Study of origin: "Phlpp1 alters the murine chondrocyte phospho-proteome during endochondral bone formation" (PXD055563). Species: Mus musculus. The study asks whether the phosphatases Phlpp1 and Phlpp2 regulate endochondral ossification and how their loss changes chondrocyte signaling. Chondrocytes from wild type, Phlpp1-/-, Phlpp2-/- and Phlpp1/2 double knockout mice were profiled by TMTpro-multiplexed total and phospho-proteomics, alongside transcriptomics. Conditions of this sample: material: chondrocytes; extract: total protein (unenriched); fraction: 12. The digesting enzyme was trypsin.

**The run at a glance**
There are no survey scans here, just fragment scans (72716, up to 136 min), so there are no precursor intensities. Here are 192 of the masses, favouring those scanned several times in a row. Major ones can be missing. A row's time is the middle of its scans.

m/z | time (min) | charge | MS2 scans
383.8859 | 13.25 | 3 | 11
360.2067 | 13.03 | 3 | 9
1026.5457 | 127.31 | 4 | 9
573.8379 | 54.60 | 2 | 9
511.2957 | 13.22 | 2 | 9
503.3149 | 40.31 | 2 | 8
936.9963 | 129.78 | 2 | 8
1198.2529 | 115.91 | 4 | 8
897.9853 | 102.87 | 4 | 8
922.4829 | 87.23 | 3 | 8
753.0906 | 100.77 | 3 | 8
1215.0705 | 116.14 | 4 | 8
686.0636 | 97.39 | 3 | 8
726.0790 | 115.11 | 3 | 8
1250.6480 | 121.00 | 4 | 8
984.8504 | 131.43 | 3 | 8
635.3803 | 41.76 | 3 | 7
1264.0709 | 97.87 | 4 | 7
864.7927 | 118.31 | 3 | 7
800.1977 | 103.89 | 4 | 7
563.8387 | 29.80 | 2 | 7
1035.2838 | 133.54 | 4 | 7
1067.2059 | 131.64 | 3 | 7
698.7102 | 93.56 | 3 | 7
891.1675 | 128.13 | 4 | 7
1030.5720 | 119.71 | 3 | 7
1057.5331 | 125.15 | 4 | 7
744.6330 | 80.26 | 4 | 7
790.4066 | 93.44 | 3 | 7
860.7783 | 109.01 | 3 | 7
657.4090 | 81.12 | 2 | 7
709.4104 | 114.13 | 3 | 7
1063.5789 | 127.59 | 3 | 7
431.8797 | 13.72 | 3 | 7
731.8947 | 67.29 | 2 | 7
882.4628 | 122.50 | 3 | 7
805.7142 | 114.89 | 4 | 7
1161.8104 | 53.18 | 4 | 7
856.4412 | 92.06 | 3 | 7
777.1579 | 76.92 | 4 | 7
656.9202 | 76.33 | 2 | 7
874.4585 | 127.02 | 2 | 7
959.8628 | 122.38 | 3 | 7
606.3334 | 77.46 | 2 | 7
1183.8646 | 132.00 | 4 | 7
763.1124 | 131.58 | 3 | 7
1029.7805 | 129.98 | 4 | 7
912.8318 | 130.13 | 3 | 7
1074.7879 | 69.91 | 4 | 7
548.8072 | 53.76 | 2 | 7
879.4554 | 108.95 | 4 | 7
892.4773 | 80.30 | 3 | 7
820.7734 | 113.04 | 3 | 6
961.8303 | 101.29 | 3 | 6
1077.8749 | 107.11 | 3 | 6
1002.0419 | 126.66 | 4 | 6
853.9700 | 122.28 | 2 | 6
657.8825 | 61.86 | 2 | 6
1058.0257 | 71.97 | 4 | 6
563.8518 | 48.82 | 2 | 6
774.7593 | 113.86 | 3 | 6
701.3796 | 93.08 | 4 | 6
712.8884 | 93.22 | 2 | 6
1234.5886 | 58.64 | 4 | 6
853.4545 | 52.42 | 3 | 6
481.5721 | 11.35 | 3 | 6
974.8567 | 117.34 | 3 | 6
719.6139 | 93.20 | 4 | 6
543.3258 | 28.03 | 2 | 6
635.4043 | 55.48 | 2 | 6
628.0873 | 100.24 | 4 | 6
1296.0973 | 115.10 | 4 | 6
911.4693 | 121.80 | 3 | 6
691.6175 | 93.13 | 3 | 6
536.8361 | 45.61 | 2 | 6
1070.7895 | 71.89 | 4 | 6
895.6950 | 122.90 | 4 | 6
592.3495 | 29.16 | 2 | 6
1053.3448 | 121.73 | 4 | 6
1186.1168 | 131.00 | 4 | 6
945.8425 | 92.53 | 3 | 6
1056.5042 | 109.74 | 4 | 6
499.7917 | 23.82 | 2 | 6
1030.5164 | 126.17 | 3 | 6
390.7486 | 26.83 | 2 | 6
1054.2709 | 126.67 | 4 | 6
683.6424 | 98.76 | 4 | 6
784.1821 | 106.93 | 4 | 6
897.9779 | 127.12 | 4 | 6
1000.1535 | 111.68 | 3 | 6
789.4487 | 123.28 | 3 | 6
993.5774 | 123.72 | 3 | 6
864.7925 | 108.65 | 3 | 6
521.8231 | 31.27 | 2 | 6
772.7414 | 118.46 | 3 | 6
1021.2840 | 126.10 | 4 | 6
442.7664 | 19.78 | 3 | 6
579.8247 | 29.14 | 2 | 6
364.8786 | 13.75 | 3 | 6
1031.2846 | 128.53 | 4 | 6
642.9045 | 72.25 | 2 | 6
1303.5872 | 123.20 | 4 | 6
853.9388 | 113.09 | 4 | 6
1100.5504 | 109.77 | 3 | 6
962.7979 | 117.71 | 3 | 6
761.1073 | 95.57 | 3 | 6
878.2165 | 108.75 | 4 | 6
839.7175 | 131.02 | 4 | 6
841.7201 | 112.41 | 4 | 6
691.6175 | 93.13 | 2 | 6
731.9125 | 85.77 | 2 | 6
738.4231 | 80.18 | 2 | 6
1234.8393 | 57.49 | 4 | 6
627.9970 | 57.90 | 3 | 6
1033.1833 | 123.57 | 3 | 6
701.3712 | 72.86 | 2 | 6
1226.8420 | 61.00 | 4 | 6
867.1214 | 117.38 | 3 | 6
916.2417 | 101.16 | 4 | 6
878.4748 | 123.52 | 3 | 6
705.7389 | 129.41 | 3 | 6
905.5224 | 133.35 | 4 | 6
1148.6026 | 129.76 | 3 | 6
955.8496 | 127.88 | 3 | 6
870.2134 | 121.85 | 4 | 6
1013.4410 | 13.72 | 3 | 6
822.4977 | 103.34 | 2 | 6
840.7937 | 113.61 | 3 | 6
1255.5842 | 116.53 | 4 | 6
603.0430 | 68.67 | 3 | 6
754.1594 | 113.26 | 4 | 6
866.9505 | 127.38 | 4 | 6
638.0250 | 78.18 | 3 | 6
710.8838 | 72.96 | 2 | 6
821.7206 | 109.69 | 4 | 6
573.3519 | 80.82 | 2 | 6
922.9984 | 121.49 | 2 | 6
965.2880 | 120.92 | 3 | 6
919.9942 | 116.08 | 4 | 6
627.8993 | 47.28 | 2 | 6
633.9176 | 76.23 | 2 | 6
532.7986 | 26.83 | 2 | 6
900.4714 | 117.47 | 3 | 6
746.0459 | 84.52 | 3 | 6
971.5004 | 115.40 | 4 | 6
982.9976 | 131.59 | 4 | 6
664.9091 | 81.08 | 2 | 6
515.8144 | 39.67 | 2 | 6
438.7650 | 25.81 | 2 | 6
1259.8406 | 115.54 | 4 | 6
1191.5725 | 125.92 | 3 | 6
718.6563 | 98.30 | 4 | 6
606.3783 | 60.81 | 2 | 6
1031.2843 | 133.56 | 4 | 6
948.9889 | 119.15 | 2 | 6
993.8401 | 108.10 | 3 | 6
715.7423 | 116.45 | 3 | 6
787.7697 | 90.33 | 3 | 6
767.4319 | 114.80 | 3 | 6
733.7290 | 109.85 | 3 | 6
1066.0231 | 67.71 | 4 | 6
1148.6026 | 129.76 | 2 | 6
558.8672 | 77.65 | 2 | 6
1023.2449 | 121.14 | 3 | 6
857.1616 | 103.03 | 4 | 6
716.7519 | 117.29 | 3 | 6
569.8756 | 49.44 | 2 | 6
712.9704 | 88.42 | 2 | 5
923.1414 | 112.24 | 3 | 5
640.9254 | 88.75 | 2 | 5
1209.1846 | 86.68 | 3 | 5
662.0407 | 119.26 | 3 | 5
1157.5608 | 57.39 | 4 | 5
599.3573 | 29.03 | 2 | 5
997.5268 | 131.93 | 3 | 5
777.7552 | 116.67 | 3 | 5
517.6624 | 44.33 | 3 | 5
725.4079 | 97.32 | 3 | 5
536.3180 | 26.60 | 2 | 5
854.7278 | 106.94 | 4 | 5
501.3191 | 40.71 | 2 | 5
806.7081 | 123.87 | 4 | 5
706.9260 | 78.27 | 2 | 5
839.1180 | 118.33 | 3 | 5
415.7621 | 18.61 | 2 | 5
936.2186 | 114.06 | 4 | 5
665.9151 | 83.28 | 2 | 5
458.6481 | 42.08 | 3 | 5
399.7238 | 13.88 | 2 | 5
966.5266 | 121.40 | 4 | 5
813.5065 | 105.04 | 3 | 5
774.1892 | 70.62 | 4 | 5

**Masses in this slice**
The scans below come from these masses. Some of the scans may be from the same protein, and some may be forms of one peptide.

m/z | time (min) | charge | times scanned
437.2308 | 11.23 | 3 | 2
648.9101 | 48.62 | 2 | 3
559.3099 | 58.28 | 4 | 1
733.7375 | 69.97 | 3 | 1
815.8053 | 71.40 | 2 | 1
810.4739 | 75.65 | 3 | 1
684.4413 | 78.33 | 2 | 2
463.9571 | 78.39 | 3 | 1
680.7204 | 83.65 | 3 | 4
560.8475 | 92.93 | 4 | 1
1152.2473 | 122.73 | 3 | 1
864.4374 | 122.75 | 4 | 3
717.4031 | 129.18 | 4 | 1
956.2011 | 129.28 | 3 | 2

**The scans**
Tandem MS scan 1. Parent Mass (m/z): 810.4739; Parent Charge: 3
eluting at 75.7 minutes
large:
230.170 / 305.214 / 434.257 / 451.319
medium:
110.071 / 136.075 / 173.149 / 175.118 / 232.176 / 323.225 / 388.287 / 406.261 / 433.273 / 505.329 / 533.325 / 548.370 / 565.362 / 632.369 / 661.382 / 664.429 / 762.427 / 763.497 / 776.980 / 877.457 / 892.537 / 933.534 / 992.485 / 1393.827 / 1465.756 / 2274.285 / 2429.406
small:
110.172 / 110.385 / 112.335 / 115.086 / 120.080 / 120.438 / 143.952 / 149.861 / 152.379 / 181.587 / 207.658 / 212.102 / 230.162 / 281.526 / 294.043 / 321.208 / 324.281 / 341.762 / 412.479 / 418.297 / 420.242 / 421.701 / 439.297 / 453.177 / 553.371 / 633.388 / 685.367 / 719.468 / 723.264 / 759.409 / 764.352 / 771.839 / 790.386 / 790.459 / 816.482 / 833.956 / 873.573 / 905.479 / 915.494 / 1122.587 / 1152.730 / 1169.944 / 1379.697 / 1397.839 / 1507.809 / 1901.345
First choice: [+304.2071]-EVQTN[+0.9840]DLK[+304.2071]EVVNK[+304.2071] (prob. 0.99)
Protein: Small ribosomal subunit protein eS1 (Rps3a, P97351)
Fragment assignments: 434.257 [b1+]; 451.319 [y1+]; 305.214 [whole tag]; 533.325 [b2+]; 877.457 [b5+]; 565.362 [y2+]; 664.429 [y3+]; 661.382 [b3+]; 2429.406 [precursor+]; 992.485 [b6+]; 406.261 [a1+]; 762.427 [b4+]; 763.497 [y4+]; 505.329 [a2+]; 776.980 [y8++]; 892.537 [y5+]; 833.956 [b9++]; 790.459 [internal-DLK[+304.2071]E]; 633.388 [a3+]; 719.468 [y7++]

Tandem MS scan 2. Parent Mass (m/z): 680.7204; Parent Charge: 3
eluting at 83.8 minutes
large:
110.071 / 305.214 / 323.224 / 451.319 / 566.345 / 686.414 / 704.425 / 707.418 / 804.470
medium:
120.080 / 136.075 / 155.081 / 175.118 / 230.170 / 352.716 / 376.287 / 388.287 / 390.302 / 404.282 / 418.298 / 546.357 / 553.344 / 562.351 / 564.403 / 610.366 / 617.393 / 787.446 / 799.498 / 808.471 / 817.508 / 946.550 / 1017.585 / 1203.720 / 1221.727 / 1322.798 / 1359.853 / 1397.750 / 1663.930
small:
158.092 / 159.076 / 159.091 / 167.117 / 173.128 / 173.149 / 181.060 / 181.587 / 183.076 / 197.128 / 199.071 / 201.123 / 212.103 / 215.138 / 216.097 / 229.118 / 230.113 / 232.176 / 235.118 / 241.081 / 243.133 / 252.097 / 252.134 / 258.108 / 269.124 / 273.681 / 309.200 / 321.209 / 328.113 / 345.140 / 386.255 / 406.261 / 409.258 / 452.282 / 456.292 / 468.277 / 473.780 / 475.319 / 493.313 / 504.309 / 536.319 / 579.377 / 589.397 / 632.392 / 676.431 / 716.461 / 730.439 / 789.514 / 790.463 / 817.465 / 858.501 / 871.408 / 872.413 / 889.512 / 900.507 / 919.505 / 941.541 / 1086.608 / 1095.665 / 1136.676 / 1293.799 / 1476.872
First choice: [+304.2071]-LQASIEASQELDK[+304.2071] (prob. 0.99)
Protein: Inverted formin-2 (Inf2, Q0GNC1)
Fragment assignments: 451.319 [y1+]; 686.414 [b4-H2O+]; 704.425 [b4+]; 566.345 [y2+]; 305.214 [whole tag]; 617.393 [b3+]; 418.298 [b1+]; 546.357 [b2+]; 799.498 [b5-H2O+]; 946.550 [b6+]; 817.508 [b5+]; 808.471 [y4+]; 1017.585 [b7+]; 390.302 [a1+]; 1086.608 [b8-H2O+]; 919.505 [y5-NH3+]; 676.431 [a4+]; 790.463 [y4-H2O+]; 789.514 [a5+]; 589.397 [a3+]; 345.140 [internal-SQE]

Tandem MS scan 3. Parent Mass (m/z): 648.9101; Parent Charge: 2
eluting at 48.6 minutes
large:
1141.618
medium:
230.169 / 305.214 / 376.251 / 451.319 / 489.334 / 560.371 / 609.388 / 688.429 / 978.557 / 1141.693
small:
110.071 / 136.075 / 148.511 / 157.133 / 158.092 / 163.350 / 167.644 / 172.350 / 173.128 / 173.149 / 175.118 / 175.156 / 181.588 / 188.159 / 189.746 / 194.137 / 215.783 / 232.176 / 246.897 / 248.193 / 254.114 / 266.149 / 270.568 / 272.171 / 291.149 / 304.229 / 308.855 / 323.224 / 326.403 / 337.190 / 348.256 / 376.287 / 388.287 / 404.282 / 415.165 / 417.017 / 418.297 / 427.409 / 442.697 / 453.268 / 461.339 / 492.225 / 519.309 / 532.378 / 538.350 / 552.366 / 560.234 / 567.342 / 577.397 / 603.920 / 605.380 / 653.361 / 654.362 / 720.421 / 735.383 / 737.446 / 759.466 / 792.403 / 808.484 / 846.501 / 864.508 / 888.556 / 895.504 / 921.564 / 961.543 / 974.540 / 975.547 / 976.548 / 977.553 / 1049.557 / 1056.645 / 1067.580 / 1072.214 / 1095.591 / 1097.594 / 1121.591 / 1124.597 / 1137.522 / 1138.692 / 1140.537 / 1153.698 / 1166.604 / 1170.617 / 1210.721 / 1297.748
First choice: [+304.2071]-AIAQASK[+304.2071] (prob. 0.99)
Protein: NADH dehydrogenase [ubiquinone] 1 alpha subcomplex subunit 9, mitochondrial (Ndufa9, Q9DC69)
Fragment assignments: 376.251 [b1+]; 489.334 [b2+]; 305.214 [whole tag]; 560.371 [b3+]; 609.388 [y3+]; 688.429 [b4+]; 451.319 [y1+]; 348.256 [a1+]; 538.350 [y2+]; 759.466 [b5+]; 461.339 [a2+]; 737.446 [y4+]; 808.484 [y5+]; 720.421 [y4-NH3+]; 532.378 [a3+]; 921.564 [y6+]; 846.501 [b6+]
Apparently also in the isolation window: [+304.2071]-VDESGPPAPSK[+304.2071]PR, 3+, precursor 649.04. Ions: 175.118 [y1+]; 272.171 [y2+]; 519.309 [b2+]; 735.383 [b4+]; 792.403 [b5+]; 888.556 [y5+]; 1056.645 [y7+]; 1153.698 [y8+]; 1210.721 [y9+]; 1297.748 [y10+]

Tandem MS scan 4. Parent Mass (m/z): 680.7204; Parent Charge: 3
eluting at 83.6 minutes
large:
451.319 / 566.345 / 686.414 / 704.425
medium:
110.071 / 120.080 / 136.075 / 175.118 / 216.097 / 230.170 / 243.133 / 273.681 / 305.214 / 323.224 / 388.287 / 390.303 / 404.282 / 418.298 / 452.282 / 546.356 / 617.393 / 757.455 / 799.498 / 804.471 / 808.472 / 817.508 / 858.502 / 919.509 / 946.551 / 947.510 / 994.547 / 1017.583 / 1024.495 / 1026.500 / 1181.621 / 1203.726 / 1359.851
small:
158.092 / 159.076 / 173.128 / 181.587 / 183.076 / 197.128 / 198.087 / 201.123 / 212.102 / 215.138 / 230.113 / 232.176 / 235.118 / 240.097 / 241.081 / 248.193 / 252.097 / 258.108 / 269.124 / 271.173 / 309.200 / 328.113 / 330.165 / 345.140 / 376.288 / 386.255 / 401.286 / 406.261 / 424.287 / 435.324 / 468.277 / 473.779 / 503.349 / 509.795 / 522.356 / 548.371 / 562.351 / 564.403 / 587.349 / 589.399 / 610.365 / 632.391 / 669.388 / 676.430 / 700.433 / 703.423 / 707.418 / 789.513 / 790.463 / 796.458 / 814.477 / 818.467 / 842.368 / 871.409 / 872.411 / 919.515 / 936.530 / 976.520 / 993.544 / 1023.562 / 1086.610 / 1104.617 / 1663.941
Same precursor as scan 2 and at about the same time. Shared peaks include that scan's b3+, b4+, b5+, b6+, b7+, y1+, y2+ and y4+.
First choice: [+304.2071]-LQASIEASQELDK[+304.2071] (prob. 0.99)
Protein: Inverted formin-2 (Inf2, Q0GNC1)
Fragment assignments: 704.425 [b4+]; 686.414 [b4-H2O+]; 451.319 [y1+]; 566.345 [y2+]; 617.393 [b3+]; 418.298 [b1+]; 305.214 [whole tag]; 799.498 [b5-H2O+]; 946.551 [b6+]; 546.356 [b2+]; 817.508 [b5+]; 808.472 [y4+]; 1017.583 [b7+]; 919.509 [y5-NH3+]; 216.097 [internal-SQ]; 390.303 [a1+]; 243.133 [internal-IE]; 258.108 [internal-QE]; 789.513 [a5+]; 790.463 [y4-H2O+]; 676.430 [a4+]; 936.530 [y5+]; 1023.562 [y6+]; 1086.610 [b8-H2O+]; 215.138 [internal-IE-CO]; 159.076 [internal-AS]; 173.128 [internal-SI-CO]; 345.140 [internal-SQE]; 201.123 [internal-SI]; 240.097 [internal-QE-H2O]; 589.399 [a3+]; 198.087 [internal-SQ-H2O]; 230.113 [internal-QE-CO]; 330.165 [internal-SIE]; 1104.617 [b8+]

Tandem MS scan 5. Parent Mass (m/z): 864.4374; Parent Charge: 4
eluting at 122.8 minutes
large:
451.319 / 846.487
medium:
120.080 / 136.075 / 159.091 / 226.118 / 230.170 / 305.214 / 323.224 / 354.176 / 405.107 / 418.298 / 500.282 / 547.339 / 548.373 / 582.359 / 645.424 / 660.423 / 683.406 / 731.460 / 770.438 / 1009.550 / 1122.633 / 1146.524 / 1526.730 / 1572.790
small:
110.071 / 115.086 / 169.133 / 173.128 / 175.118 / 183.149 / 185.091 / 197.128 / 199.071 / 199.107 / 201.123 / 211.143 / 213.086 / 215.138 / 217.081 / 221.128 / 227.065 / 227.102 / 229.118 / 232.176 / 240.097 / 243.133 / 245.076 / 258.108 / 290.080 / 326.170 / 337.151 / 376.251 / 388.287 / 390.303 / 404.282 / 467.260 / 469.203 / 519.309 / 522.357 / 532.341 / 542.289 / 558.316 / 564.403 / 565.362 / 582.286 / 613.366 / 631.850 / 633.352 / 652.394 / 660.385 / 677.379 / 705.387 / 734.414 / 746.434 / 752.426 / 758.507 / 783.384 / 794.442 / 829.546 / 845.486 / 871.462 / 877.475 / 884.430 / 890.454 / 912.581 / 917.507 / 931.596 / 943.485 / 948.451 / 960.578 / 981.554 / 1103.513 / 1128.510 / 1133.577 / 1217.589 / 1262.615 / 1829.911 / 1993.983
First choice: [+304.2071]-LELADYLC[+57.0215]EDPQQLSLEDTFSTMK[+304.2071] (prob. 0.99)
Protein: Inverted formin-2 (Inf2, Q0GNC1)
Fragment assignments: 846.487 [b5+]; 451.319 [y1+]; 136.075 [Y immonium]; 1009.550 [b6+]; 582.359 [y2+]; 547.339 [b2+]; 770.438 [y4+]; 660.423 [b3+]; 120.080 [F immonium]; 1122.633 [b7+]; 354.176 [internal-PQQ]; 226.118 [internal-PQ]; 418.298 [b1+]; 305.214 [whole tag]; 731.460 [b4+]; 683.406 [y3+]; 1526.730 [b10+]; 405.107 [internal-C[+57.0215]ED]; 981.554 [a6+]; 917.507 [y5+]; 467.260 [internal-PQQL]; 201.123 [internal-LS]; 217.081 [internal-DT]; 390.303 [a1+]; 199.071 [internal-DT-H2O]; 213.086 [internal-DP]; 173.128 [internal-LS-CO]; 243.133 [internal-EL]; 1262.615 [y8+]; 1133.577 [y7+]; 290.080 [internal-C[+57.0215]E]; 245.076 [internal-ED]; 752.426 [y4-H2O+]; 469.203 [internal-DPQQ]; 227.065 [internal-ED-H2O]; 185.091 [internal-DP-CO]; 215.138 [internal-EL-CO]
Apparently also in the isolation window: [+304.2071]-VQLLATWQELC[+57.0215]QSDLPLDR, 3+, precursor 863.79. Ions: 175.118 [y1+]; 500.282 [y4+]; 532.341 [b2+]; 613.366 [y5+]; 645.424 [b3+]; 758.507 [b4+]; 829.546 [b5+]; 943.485 [y8+]; 1103.513 [y9+]

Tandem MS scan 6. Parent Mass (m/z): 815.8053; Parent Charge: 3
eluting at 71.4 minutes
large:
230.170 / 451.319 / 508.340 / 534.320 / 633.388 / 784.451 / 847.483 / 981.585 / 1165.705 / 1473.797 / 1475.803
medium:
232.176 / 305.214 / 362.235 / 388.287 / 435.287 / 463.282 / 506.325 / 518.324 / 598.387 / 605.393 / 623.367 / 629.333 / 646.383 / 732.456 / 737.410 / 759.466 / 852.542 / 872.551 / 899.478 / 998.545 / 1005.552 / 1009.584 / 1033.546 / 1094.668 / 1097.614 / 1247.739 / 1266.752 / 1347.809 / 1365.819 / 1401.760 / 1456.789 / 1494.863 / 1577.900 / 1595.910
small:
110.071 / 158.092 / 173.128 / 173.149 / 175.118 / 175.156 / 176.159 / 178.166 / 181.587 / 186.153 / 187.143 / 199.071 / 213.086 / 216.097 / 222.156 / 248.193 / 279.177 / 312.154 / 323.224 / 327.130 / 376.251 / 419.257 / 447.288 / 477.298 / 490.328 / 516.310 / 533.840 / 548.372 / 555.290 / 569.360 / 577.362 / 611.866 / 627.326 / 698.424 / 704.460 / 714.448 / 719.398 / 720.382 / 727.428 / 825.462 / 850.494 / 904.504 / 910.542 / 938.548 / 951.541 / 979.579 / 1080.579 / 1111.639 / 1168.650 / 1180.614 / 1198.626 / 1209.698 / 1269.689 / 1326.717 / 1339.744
First choice: [+304.2071]-K[+304.2071]DEIATVETINN[+0.9840]GK[+304.2071] (prob. 0.99)
Protein: 4-trimethylaminobutyraldehyde dehydrogenase (Aldh9a1, Q9JLJ2)
Fragment assignments: 508.340 [y2+]; 1165.705 [b5+]; 451.319 [y1+]; 981.585 [b3+]; 1266.752 [b6+]; 305.214 [whole tag]; 737.410 [y4+]; 852.542 [b2+]; 623.367 [y3+]; 1094.668 [b4+]; 1494.863 [b8+]; 1577.900 [b9-H2O+]; 1365.819 [b7+]; 1347.809 [b7-H2O+]; 1595.910 [b9+]; 850.494 [y5+]; 720.382 [y4-NH3+]; 1080.579 [y7+]; 490.328 [y2-H2O+]; 719.398 [y4-H2O+]; 951.541 [y6+]

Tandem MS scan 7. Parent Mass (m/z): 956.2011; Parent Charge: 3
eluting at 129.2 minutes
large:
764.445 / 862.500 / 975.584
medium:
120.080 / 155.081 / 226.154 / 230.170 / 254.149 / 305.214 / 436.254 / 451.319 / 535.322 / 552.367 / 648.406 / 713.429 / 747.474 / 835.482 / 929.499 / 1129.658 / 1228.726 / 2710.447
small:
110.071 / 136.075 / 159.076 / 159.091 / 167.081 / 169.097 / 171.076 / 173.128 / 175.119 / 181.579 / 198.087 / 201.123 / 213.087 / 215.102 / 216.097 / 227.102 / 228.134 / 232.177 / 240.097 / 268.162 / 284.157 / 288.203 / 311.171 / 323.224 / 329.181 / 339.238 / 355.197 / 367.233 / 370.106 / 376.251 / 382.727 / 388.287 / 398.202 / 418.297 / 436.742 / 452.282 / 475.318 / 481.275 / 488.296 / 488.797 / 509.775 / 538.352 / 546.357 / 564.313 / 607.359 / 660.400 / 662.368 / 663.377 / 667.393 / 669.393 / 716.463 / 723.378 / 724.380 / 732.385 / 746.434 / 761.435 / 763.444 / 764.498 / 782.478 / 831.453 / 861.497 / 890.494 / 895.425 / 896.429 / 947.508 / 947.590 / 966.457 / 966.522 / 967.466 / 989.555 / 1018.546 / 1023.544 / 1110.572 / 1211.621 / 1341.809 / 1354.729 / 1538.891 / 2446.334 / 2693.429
First choice: [+304.2071]-MVLVDLPGVINTVTSGMAPDTK[+304.2071] (prob. 0.99)
Protein: Dynamin-like GTPase OPA1, mitochondrial (Opa1, P58281)
Fragment assignments: 862.500 [b5+]; 975.584 [b6+]; 764.445 [y4+]; 648.406 [b3+]; 535.322 [b2+]; 451.319 [y1+]; 747.474 [b4+]; 552.367 [y2+]; 1129.658 [b8+]; 254.149 [internal-PGV]; 1228.726 [b9+]; 436.254 [b1+]; 155.081 [internal-PG]; 835.482 [y5+]; 305.214 [whole tag]; 1023.544 [y7+]; 216.097 [internal-NT]; 947.590 [a6+]; 198.087 [internal-NT-H2O]; 667.393 [y3+]; 1110.572 [y8+]; 201.123 [internal-TV]; 1211.621 [y9+]; 1341.809 [b10+]; 367.233 [internal-LPGV]; 311.171 [internal-INT-H2O]; 215.102 [internal-VD]; 228.134 [internal-IN]; 173.128 [internal-TV-CO]; 1538.891 [b12-H2O+]; 382.727 [y4++]; 213.087 [internal-PD]; 329.181 [internal-INT]; 966.522 [y6+]; 746.434 [y4-H2O+]; 481.275 [internal-PGVIN]; 169.097 [internal-AP]

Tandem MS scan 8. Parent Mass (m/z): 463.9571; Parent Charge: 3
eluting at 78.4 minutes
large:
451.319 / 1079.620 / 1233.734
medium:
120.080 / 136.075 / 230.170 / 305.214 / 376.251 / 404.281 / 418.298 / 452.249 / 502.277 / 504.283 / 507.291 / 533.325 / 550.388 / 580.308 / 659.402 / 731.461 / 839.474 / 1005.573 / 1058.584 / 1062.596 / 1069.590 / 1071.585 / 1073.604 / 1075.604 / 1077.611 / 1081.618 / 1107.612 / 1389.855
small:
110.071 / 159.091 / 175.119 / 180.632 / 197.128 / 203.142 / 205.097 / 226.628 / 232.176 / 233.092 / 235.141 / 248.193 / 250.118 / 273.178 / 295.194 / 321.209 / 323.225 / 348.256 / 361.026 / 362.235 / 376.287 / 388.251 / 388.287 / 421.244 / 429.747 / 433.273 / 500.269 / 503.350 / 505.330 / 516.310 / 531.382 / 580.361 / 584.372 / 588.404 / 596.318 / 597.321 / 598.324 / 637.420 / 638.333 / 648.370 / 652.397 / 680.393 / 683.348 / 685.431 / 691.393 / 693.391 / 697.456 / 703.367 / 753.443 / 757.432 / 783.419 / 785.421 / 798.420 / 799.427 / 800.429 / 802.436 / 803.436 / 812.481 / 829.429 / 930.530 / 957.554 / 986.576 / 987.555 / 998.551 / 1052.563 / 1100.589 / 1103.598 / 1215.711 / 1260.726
First choice: [+304.2071]-VVLDSVK[+304.2071] plus a sodium ion in place of a proton (+21.982 Da), site not determined (prob. 0.40)
Protein: Tubulin-specific chaperone A (Tbca, P48428), if the peptide is right
Fragment assignments: 451.319 [y1+]; 305.214 [whole tag]; 1389.855 [precursor+]; 404.281 [b1+]; 550.388 [y2+]; 637.420 [y3+]; 503.350 [b2+]; 753.443 [b4+]; 376.287 [a1+]; 986.576 [y6+]

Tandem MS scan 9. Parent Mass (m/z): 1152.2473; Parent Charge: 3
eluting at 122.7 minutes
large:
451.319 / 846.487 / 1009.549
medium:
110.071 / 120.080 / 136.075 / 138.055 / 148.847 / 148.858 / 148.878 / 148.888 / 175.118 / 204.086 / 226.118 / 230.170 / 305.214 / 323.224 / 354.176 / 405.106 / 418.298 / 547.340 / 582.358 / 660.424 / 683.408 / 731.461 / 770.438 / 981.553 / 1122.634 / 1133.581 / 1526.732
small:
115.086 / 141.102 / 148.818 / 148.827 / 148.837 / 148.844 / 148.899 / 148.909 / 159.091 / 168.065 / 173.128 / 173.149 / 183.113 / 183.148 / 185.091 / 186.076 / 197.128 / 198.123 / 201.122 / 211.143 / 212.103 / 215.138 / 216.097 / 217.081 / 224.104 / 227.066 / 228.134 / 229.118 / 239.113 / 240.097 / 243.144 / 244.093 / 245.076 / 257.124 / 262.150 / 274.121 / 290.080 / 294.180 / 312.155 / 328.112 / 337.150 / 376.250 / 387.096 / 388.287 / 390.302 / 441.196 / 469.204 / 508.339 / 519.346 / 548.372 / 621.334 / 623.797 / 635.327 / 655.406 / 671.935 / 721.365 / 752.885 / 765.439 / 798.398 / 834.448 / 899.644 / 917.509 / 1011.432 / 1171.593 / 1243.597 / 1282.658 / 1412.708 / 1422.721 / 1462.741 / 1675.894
Same neutral mass as scan 5, in a different charge state and at about the same time. Shared peaks include that scan's b7+, b10+, y1+, y2+, y3+, y4+, y5+ and y7+.
First choice: [+304.2071]-LELADYLC[+57.0215]EDPQQLSLEDTFSTMK[+304.2071] (prob. 0.99)
Protein: Inverted formin-2 (Inf2, Q0GNC1)
Fragment assignments: 846.487 [b5+]; 451.319 [y1+]; 1009.549 [b6+]; 1526.732 [b10+]; 660.424 [b3+]; 136.075 [Y immonium]; 226.118 [internal-PQ]; 1122.634 [b7+]; 547.340 [b2+]; 418.298 [b1+]; 305.214 [whole tag]; 354.176 [internal-PQQ]; 582.358 [y2+]; 120.080 [F immonium]; 770.438 [y4+]; 731.461 [b4+]; 683.408 [y3+]; 405.106 [internal-C[+57.0215]ED]; 981.553 [a6+]; 1133.581 [y7+]; 290.080 [internal-C[+57.0215]E]; 390.302 [a1+]; 201.122 [internal-LS]; 1462.741 [y10+]; 257.124 [internal-QQ]; 1282.658 [b8+]; 274.121 [internal-LC[+57.0215]]; 519.346 [a2+]; 183.113 [internal-LS-H2O]; 198.123 [internal-PQ-CO]; 387.096 [internal-C[+57.0215]ED-H2O]; 917.509 [y5+]; 217.081 [internal-DT]; 469.204 [internal-DPQQ]; 173.128 [internal-LS-CO]; 227.066 [internal-ED-H2O]; 245.076 [internal-ED]

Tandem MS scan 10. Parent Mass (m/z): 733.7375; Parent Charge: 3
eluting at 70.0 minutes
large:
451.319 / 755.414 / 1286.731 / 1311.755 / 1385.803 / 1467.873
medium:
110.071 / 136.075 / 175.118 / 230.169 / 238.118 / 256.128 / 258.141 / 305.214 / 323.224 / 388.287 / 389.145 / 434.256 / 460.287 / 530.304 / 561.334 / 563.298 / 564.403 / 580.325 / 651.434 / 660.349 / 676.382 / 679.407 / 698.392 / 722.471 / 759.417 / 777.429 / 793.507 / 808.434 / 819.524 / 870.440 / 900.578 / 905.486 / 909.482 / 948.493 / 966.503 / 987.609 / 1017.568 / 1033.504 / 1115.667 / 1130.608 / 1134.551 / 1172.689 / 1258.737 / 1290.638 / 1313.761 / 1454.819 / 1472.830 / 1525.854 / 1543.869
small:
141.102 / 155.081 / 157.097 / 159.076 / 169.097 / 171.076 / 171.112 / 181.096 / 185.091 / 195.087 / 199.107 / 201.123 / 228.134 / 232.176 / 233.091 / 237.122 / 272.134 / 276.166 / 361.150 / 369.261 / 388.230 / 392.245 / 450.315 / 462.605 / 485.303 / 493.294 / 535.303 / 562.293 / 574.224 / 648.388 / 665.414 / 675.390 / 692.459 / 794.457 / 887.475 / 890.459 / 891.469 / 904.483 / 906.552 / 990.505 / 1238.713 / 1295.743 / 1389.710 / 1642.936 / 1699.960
First choice: [+304.2071]-STSIDTGPTESPASLK[+304.2071] (prob. 0.99)
Protein: Intersectin-1 (Itsn1, Q9Z0R4)
Fragment assignments: 451.319 [y1+]; 808.434 [b5+]; 564.403 [y2+]; 580.325 [b3+]; 819.524 [y5+]; 305.214 [whole tag]; 651.434 [y3+]; 966.503 [b7+]; 909.482 [b6+]; 722.471 [y4+]; 948.493 [b7-H2O+]; 392.245 [b1+]; 906.552 [y6+]; 493.294 [b2+]; 891.469 [b6-H2O+]; 904.483 [y15++]

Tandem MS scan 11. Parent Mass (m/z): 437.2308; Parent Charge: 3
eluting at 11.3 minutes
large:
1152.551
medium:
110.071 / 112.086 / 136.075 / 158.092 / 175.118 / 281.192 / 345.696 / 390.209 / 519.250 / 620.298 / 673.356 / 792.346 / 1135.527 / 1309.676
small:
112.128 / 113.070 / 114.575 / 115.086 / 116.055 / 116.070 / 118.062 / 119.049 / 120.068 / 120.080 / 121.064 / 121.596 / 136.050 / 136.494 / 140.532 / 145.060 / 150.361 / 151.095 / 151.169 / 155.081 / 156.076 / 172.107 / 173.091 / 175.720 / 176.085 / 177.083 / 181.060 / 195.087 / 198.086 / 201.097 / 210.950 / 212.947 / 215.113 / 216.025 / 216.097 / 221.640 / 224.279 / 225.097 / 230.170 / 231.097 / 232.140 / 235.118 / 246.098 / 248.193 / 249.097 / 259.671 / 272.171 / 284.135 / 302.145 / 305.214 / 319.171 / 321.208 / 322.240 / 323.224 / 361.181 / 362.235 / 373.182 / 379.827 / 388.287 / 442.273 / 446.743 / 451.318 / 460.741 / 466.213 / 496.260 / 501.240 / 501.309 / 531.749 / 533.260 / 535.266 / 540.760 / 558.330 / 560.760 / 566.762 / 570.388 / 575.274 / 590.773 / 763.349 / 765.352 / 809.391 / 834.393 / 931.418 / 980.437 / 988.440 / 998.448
First choice: [+304.2071]-GRGDTEASGR (prob. 0.99)
Protein: Inverted formin-2 (Inf2, Q0GNC1)
Fragment assignments: 175.118 [y1+]; 620.298 [y6+]; 1309.676 [precursor+]; 390.209 [y4+]; 792.346 [y8+]; 158.092 [y1-NH3+]; 345.696 [b4++]; 519.250 [y5+]; 112.086 [R-NH3 immonium]; 673.356 [b4-NH3+]; 302.145 [y3-NH3+]; 319.171 [y3+]; 305.214 [whole tag]; 460.741 [b6++]; 373.182 [y4-NH3+]; 362.235 [b1+]; 501.240 [y5-H2O+]; 215.113 [y2-NH3+]; 558.330 [b3-NH3+]; 232.140 [y2+]; 259.671 [b2++]; 931.418 [y9-NH3+]; 198.086 [internal-ASG-H2O]; 466.213 [y9-NH3++]; 496.260 [b7++]; 501.309 [b2-NH3+]; 216.097 [internal-ASG]

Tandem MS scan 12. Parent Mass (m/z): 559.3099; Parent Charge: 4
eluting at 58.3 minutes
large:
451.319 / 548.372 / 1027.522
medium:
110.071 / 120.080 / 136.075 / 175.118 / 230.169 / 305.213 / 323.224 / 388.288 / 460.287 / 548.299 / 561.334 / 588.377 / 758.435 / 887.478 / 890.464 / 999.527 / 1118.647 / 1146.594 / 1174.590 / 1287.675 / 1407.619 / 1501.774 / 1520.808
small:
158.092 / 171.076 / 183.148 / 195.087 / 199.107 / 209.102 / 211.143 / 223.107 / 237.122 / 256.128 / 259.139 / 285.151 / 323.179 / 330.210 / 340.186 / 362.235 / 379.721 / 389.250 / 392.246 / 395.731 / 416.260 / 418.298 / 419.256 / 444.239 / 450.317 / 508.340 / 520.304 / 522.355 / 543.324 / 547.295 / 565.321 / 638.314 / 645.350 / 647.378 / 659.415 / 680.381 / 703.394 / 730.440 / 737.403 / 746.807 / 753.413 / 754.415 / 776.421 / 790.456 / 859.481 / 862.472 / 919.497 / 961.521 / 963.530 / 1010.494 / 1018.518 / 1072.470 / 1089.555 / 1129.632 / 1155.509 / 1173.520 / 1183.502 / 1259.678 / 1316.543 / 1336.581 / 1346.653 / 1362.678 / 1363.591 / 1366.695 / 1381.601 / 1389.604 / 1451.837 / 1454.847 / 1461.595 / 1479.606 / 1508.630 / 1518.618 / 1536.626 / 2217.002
First choice: [+304.2071]-RADENHFLVDNAPK[+304.2071] (prob. 0.99)
Protein: DNA topoisomerase 2-binding protein 1 (Topbp1, Q6ZQF0)
Fragment assignments: 1027.522 [b6+]; 451.319 [y1+]; 548.372 [y2+]; 999.527 [a6+]; 1174.590 [b7+]; 110.071 [H immonium]; 1287.675 [b8+]; 1501.774 [b10+]; 120.080 [F immonium]; 890.464 [b5+]; 305.213 [whole tag]; 1146.594 [a7+]; 647.378 [b3+]; 862.472 [a5+]; 1010.494 [b6-NH3+]; 1259.678 [a8+]; 776.421 [b4+]
Apparently also in the isolation window: [+304.2071]-GGEPLEMAHK[+304.2071], 3+, precursor 559.65. Ions: 419.256 [b2+]; 548.299 [b3+]; 588.377 [y2+]; 645.350 [b4+]; 659.415 [y3+]; 758.435 [b5+]; 790.456 [y4+]; 887.478 [b6+]; 919.497 [y5+]; 1018.518 [b7+]; 1089.555 [b8+]; 1129.632 [y7+]

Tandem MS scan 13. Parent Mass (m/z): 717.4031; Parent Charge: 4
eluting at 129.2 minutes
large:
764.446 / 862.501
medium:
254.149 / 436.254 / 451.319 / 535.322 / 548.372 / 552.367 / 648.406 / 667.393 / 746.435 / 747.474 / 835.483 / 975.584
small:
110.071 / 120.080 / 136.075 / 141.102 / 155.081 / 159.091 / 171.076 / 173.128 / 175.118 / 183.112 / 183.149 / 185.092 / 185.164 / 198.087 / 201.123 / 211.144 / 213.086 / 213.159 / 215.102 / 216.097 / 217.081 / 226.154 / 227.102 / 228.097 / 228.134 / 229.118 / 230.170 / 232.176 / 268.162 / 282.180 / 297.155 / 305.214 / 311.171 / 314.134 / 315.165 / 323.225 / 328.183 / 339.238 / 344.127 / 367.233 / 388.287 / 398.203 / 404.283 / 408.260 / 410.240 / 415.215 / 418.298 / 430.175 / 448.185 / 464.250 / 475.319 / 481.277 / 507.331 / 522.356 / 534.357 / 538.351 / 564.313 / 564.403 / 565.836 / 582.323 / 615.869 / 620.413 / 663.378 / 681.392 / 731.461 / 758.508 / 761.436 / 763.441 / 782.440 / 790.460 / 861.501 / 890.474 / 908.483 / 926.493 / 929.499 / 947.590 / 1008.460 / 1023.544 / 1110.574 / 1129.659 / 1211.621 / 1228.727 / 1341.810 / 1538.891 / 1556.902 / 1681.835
The same neutral mass as scan 7, in a different charge state and at about the same time. The peaks in common include that scan's y1+, y2+, y3+, y4+, y5+, y7+, y8+ and y9+.
First choice: [+304.2071]-MVLVDLPGVINTVTSGMAPDTK[+304.2071] (prob. 0.99)
Protein: Dynamin-like GTPase OPA1, mitochondrial (Opa1, P58281)
Fragment assignments: 862.501 [b5+]; 764.446 [y4+]; 975.584 [b6+]; 648.406 [b3+]; 535.322 [b2+]; 552.367 [y2+]; 451.319 [y1+]; 667.393 [y3+]; 747.474 [b4+]; 436.254 [b1+]; 835.483 [y5+]; 254.149 [internal-PGV]; 746.435 [y4-H2O+]; 1228.727 [b9+]; 213.086 [internal-PD]; 155.081 [internal-PG]; 367.233 [internal-LPGV]; 1129.659 [b8+]; 305.214 [whole tag]; 1211.621 [y9+]; 183.149 [internal-LP-CO]; 185.092 [internal-PD-CO]; 481.277 [internal-PGVIN]; 201.123 [internal-TV]; 1538.891 [b12-H2O+]; 1110.574 [y8+]; 215.102 [internal-VD]; 947.590 [a6+]; 1341.810 [b10+]; 582.323 [internal-PGVINT]; 216.097 [internal-NT]; 507.331 [a2+]; 1023.544 [y7+]; 211.144 [internal-LP]; 173.128 [internal-TV-CO]; 1556.902 [b12+]; 314.134 [internal-PDT]; 620.413 [a3+]; 185.164 [internal-VL-CO]; 198.087 [internal-NT-H2O]; 408.260 [a1+]; 228.134 [internal-IN]; 213.159 [internal-VL]; 217.081 [internal-DT]; 297.155 [internal-NTV-H2O]; 183.112 [internal-TV-H2O]; 315.165 [internal-NTV]; 229.118 [internal-DL]; 534.357 [y2-H2O+]

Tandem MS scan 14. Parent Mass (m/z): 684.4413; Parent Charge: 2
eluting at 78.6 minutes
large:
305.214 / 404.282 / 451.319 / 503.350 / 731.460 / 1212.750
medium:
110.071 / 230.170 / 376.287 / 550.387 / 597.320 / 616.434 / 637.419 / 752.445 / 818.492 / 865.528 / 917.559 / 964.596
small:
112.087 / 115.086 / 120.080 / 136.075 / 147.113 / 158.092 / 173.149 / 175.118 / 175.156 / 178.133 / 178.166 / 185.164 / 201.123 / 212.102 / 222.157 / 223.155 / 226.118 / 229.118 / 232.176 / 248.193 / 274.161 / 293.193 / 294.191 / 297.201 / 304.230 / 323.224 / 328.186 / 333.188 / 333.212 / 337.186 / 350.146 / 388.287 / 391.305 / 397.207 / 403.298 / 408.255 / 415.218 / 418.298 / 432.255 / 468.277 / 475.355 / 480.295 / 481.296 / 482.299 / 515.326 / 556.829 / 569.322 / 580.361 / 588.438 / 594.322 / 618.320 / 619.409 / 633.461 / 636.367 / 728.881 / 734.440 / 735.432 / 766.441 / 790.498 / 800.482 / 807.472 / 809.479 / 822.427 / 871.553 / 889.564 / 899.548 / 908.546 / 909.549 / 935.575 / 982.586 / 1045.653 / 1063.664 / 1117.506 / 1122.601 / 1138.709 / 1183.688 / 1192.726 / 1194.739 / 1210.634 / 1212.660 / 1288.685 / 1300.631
First choice: [+304.2071]-VVLDSVK[+304.2071] (prob. 0.99)
Protein: Tubulin-specific chaperone A (Tbca, P48428)
Fragment assignments: 404.282 [b1+]; 451.319 [y1+]; 731.460 [b4+]; 503.350 [b2+]; 305.214 [whole tag]; 637.419 [y3+]; 376.287 [a1+]; 818.492 [b5+]; 616.434 [b3+]; 865.528 [y5+]; 964.596 [y6+]; 752.445 [y4+]; 550.387 [y2+]; 917.559 [b6+]; 800.482 [b5-H2O+]; 899.548 [b6-H2O+]; 475.355 [a2+]; 889.564 [a6+]; 588.438 [a3+]; 790.498 [a5+]; 619.409 [y3-H2O+]; 201.123 [internal-LD-CO]; 328.186 [internal-VLD]; 415.218 [internal-VLDS]; 734.440 [y4-H2O+]; 229.118 [internal-LD]

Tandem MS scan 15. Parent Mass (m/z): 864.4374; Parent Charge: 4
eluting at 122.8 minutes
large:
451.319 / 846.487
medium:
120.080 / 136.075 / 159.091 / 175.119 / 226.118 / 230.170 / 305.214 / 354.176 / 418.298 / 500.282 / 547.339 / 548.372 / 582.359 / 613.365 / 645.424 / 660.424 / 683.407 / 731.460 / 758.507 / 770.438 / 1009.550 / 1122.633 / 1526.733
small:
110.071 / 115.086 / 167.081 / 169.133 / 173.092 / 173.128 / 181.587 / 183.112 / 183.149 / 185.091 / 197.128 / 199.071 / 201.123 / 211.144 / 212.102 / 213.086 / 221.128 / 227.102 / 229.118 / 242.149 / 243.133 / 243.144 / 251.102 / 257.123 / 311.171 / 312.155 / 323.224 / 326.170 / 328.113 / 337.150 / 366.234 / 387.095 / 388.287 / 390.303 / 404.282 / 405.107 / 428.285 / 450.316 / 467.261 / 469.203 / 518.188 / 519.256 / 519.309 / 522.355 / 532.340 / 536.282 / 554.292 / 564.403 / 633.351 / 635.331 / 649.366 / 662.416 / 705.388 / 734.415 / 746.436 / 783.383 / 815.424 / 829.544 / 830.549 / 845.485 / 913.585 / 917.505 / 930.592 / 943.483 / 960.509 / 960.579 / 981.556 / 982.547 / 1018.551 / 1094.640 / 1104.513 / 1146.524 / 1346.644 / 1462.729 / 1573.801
Same precursor as scan 5 and at about the same time. The peaks in common include that scan's b6+, b7+, b10+, y1+, y2+, y3+, y4+ and y5+.
First choice: [+304.2071]-LELADYLC[+57.0215]EDPQQLSLEDTFSTMK[+304.2071] (prob. 0.99)
Protein: Inverted formin-2 (Inf2, Q0GNC1)
Fragment assignments: 846.487 [b5+]; 451.319 [y1+]; 1009.550 [b6+]; 136.075 [Y immonium]; 582.359 [y2+]; 547.339 [b2+]; 354.176 [internal-PQQ]; 660.424 [b3+]; 770.438 [y4+]; 120.080 [F immonium]; 1122.633 [b7+]; 683.407 [y3+]; 226.118 [internal-PQ]; 305.214 [whole tag]; 731.460 [b4+]; 418.298 [b1+]; 1526.733 [b10+]; 405.107 [internal-C[+57.0215]ED]; 467.261 [internal-PQQL]; 981.556 [a6+]; 917.505 [y5+]; 173.128 [internal-LS-CO]; 201.123 [internal-LS]; 243.133 [internal-EL]; 185.091 [internal-DP-CO]; 518.188 [internal-LC[+57.0215]ED]; 242.149 [internal-QL]; 1094.640 [a7+]; 469.203 [internal-DPQQ]; 1462.729 [y10+]; 554.292 [internal-PQQLS]; 390.303 [a1+]; 1018.551 [y6+]; 257.123 [internal-QQ]; 183.112 [internal-LS-H2O]; 213.086 [internal-DP]; 387.095 [internal-C[+57.0215]ED-H2O]
Apparently also in the isolation window: [+304.2071]-VQLLATWQELC[+57.0215]QSDLPLDR, 3+, precursor 863.79. Ions: 175.119 [y1+]; 500.282 [y4+]; 532.340 [b2+]; 613.365 [y5+]; 645.424 [b3+]; 758.507 [b4+]; 815.424 [y7+]; 829.544 [b5+]; 930.592 [b6+]; 943.483 [y8+]

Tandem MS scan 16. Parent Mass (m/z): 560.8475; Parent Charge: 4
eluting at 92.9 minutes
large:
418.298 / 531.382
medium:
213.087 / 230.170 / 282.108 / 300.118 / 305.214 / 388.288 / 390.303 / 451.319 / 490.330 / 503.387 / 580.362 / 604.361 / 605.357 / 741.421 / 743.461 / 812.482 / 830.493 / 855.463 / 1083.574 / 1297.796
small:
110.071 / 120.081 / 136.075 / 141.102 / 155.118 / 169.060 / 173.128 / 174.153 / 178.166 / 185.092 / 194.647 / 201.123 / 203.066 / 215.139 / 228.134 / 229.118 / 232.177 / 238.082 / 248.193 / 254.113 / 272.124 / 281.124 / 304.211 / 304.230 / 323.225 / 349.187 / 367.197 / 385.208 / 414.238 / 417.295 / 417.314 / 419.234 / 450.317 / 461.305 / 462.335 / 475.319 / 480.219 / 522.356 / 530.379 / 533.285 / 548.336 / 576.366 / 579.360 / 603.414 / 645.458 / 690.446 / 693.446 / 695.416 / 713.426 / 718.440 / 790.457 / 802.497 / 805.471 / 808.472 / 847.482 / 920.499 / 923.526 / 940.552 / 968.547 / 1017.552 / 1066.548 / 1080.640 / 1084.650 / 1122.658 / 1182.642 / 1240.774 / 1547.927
First choice: [+304.2071]-LIPDSIGK[+304.2071]DIEK[+304.2071] (prob. 0.99)
Protein: Small ribosomal subunit protein eS1 (Rps3a, P97351)
Fragment assignments: 531.382 [b2+]; 418.298 [b1+]; 580.362 [y2+]; 605.357 [internal-GK[+304.2071]D]; 305.214 [whole tag]; 451.319 [y1+]; 390.303 [a1+]; 743.461 [b4+]; 213.087 [internal-PD]; 830.493 [b5+]; 282.108 [internal-PDS-H2O]; 812.482 [b5-H2O+]; 1297.796 [y6+]; 490.330 [internal-GK[+304.2071]]; 503.387 [a2+]; 300.118 [internal-PDS]; 201.123 [internal-SI]; 693.446 [y3+]; 718.440 [internal-IGK[+304.2071]D]; 173.128 [internal-SI-CO]; 808.472 [y4+]; 185.092 [internal-PD-CO]; 548.336 [internal-K[+304.2071]D]; 690.446 [internal-SIGK[+304.2071]]; 802.497 [a5+]; 1547.927 [b9+]; 1240.774 [y5+]; 462.335 [internal-GK[+304.2071]-CO]; 229.118 [internal-DI]; 603.414 [internal-IGK[+304.2071]]; 790.457 [y4-H2O+]; 203.066 [internal-DS]

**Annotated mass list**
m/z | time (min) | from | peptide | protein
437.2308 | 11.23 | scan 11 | [+304.2071]-GRGDTEASGR | Inf2
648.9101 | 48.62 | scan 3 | [+304.2071]-AIAQASK[+304.2071] | Ndufa9
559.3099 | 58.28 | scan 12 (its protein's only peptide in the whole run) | [+304.2071]-RADENHFLVDNAPK[+304.2071] | Topbp1 (rests on one peptide)
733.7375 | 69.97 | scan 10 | [+304.2071]-STSIDTGPTESPASLK[+304.2071] | Itsn1
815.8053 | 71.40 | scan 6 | [+304.2071]-K[+304.2071]DEIATVETINN[+0.9840]GK[+304.2071] | Aldh9a1
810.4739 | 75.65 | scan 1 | [+304.2071]-EVQTN[+0.9840]DLK[+304.2071]EVVNK[+304.2071] | Rps3a
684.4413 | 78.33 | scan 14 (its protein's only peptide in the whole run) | [+304.2071]-VVLDSVK[+304.2071] | Tbca (rests on one peptide)
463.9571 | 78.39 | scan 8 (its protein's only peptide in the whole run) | [+304.2071]-VVLDSVK[+304.2071], carrying a sodium ion in place of a proton (+21.982 Da) at an undetermined site (only a guess) | Tbca, if the peptide is right (rests on one peptide)
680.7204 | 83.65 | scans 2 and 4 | [+304.2071]-LQASIEASQELDK[+304.2071] | Inf2
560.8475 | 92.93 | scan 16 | [+304.2071]-LIPDSIGK[+304.2071]DIEK[+304.2071] | Rps3a
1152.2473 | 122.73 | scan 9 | [+304.2071]-LELADYLC[+57.0215]EDPQQLSLEDTFSTMK[+304.2071] | Inf2
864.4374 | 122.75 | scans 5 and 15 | [+304.2071]-LELADYLC[+57.0215]EDPQQLSLEDTFSTMK[+304.2071] | Inf2
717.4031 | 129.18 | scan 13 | [+304.2071]-MVLVDLPGVINTVTSGMAPDTK[+304.2071] | Opa1
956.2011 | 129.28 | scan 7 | [+304.2071]-MVLVDLPGVINTVTSGMAPDTK[+304.2071] | Opa1

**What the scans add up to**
- Scans 1 and 16: 2 peptides of Small ribosomal subunit protein eS1 (Rps3a, P97351). These scans cover residues 175-199 of its 264 residues.
- Scans 2, 4, 5, 9, 11 and 15: 3 peptides of Inverted formin-2 (Inf2, Q0GNC1). These scans cover residues 902-914, 924-947 and 1025-1034 of its 1273 residues.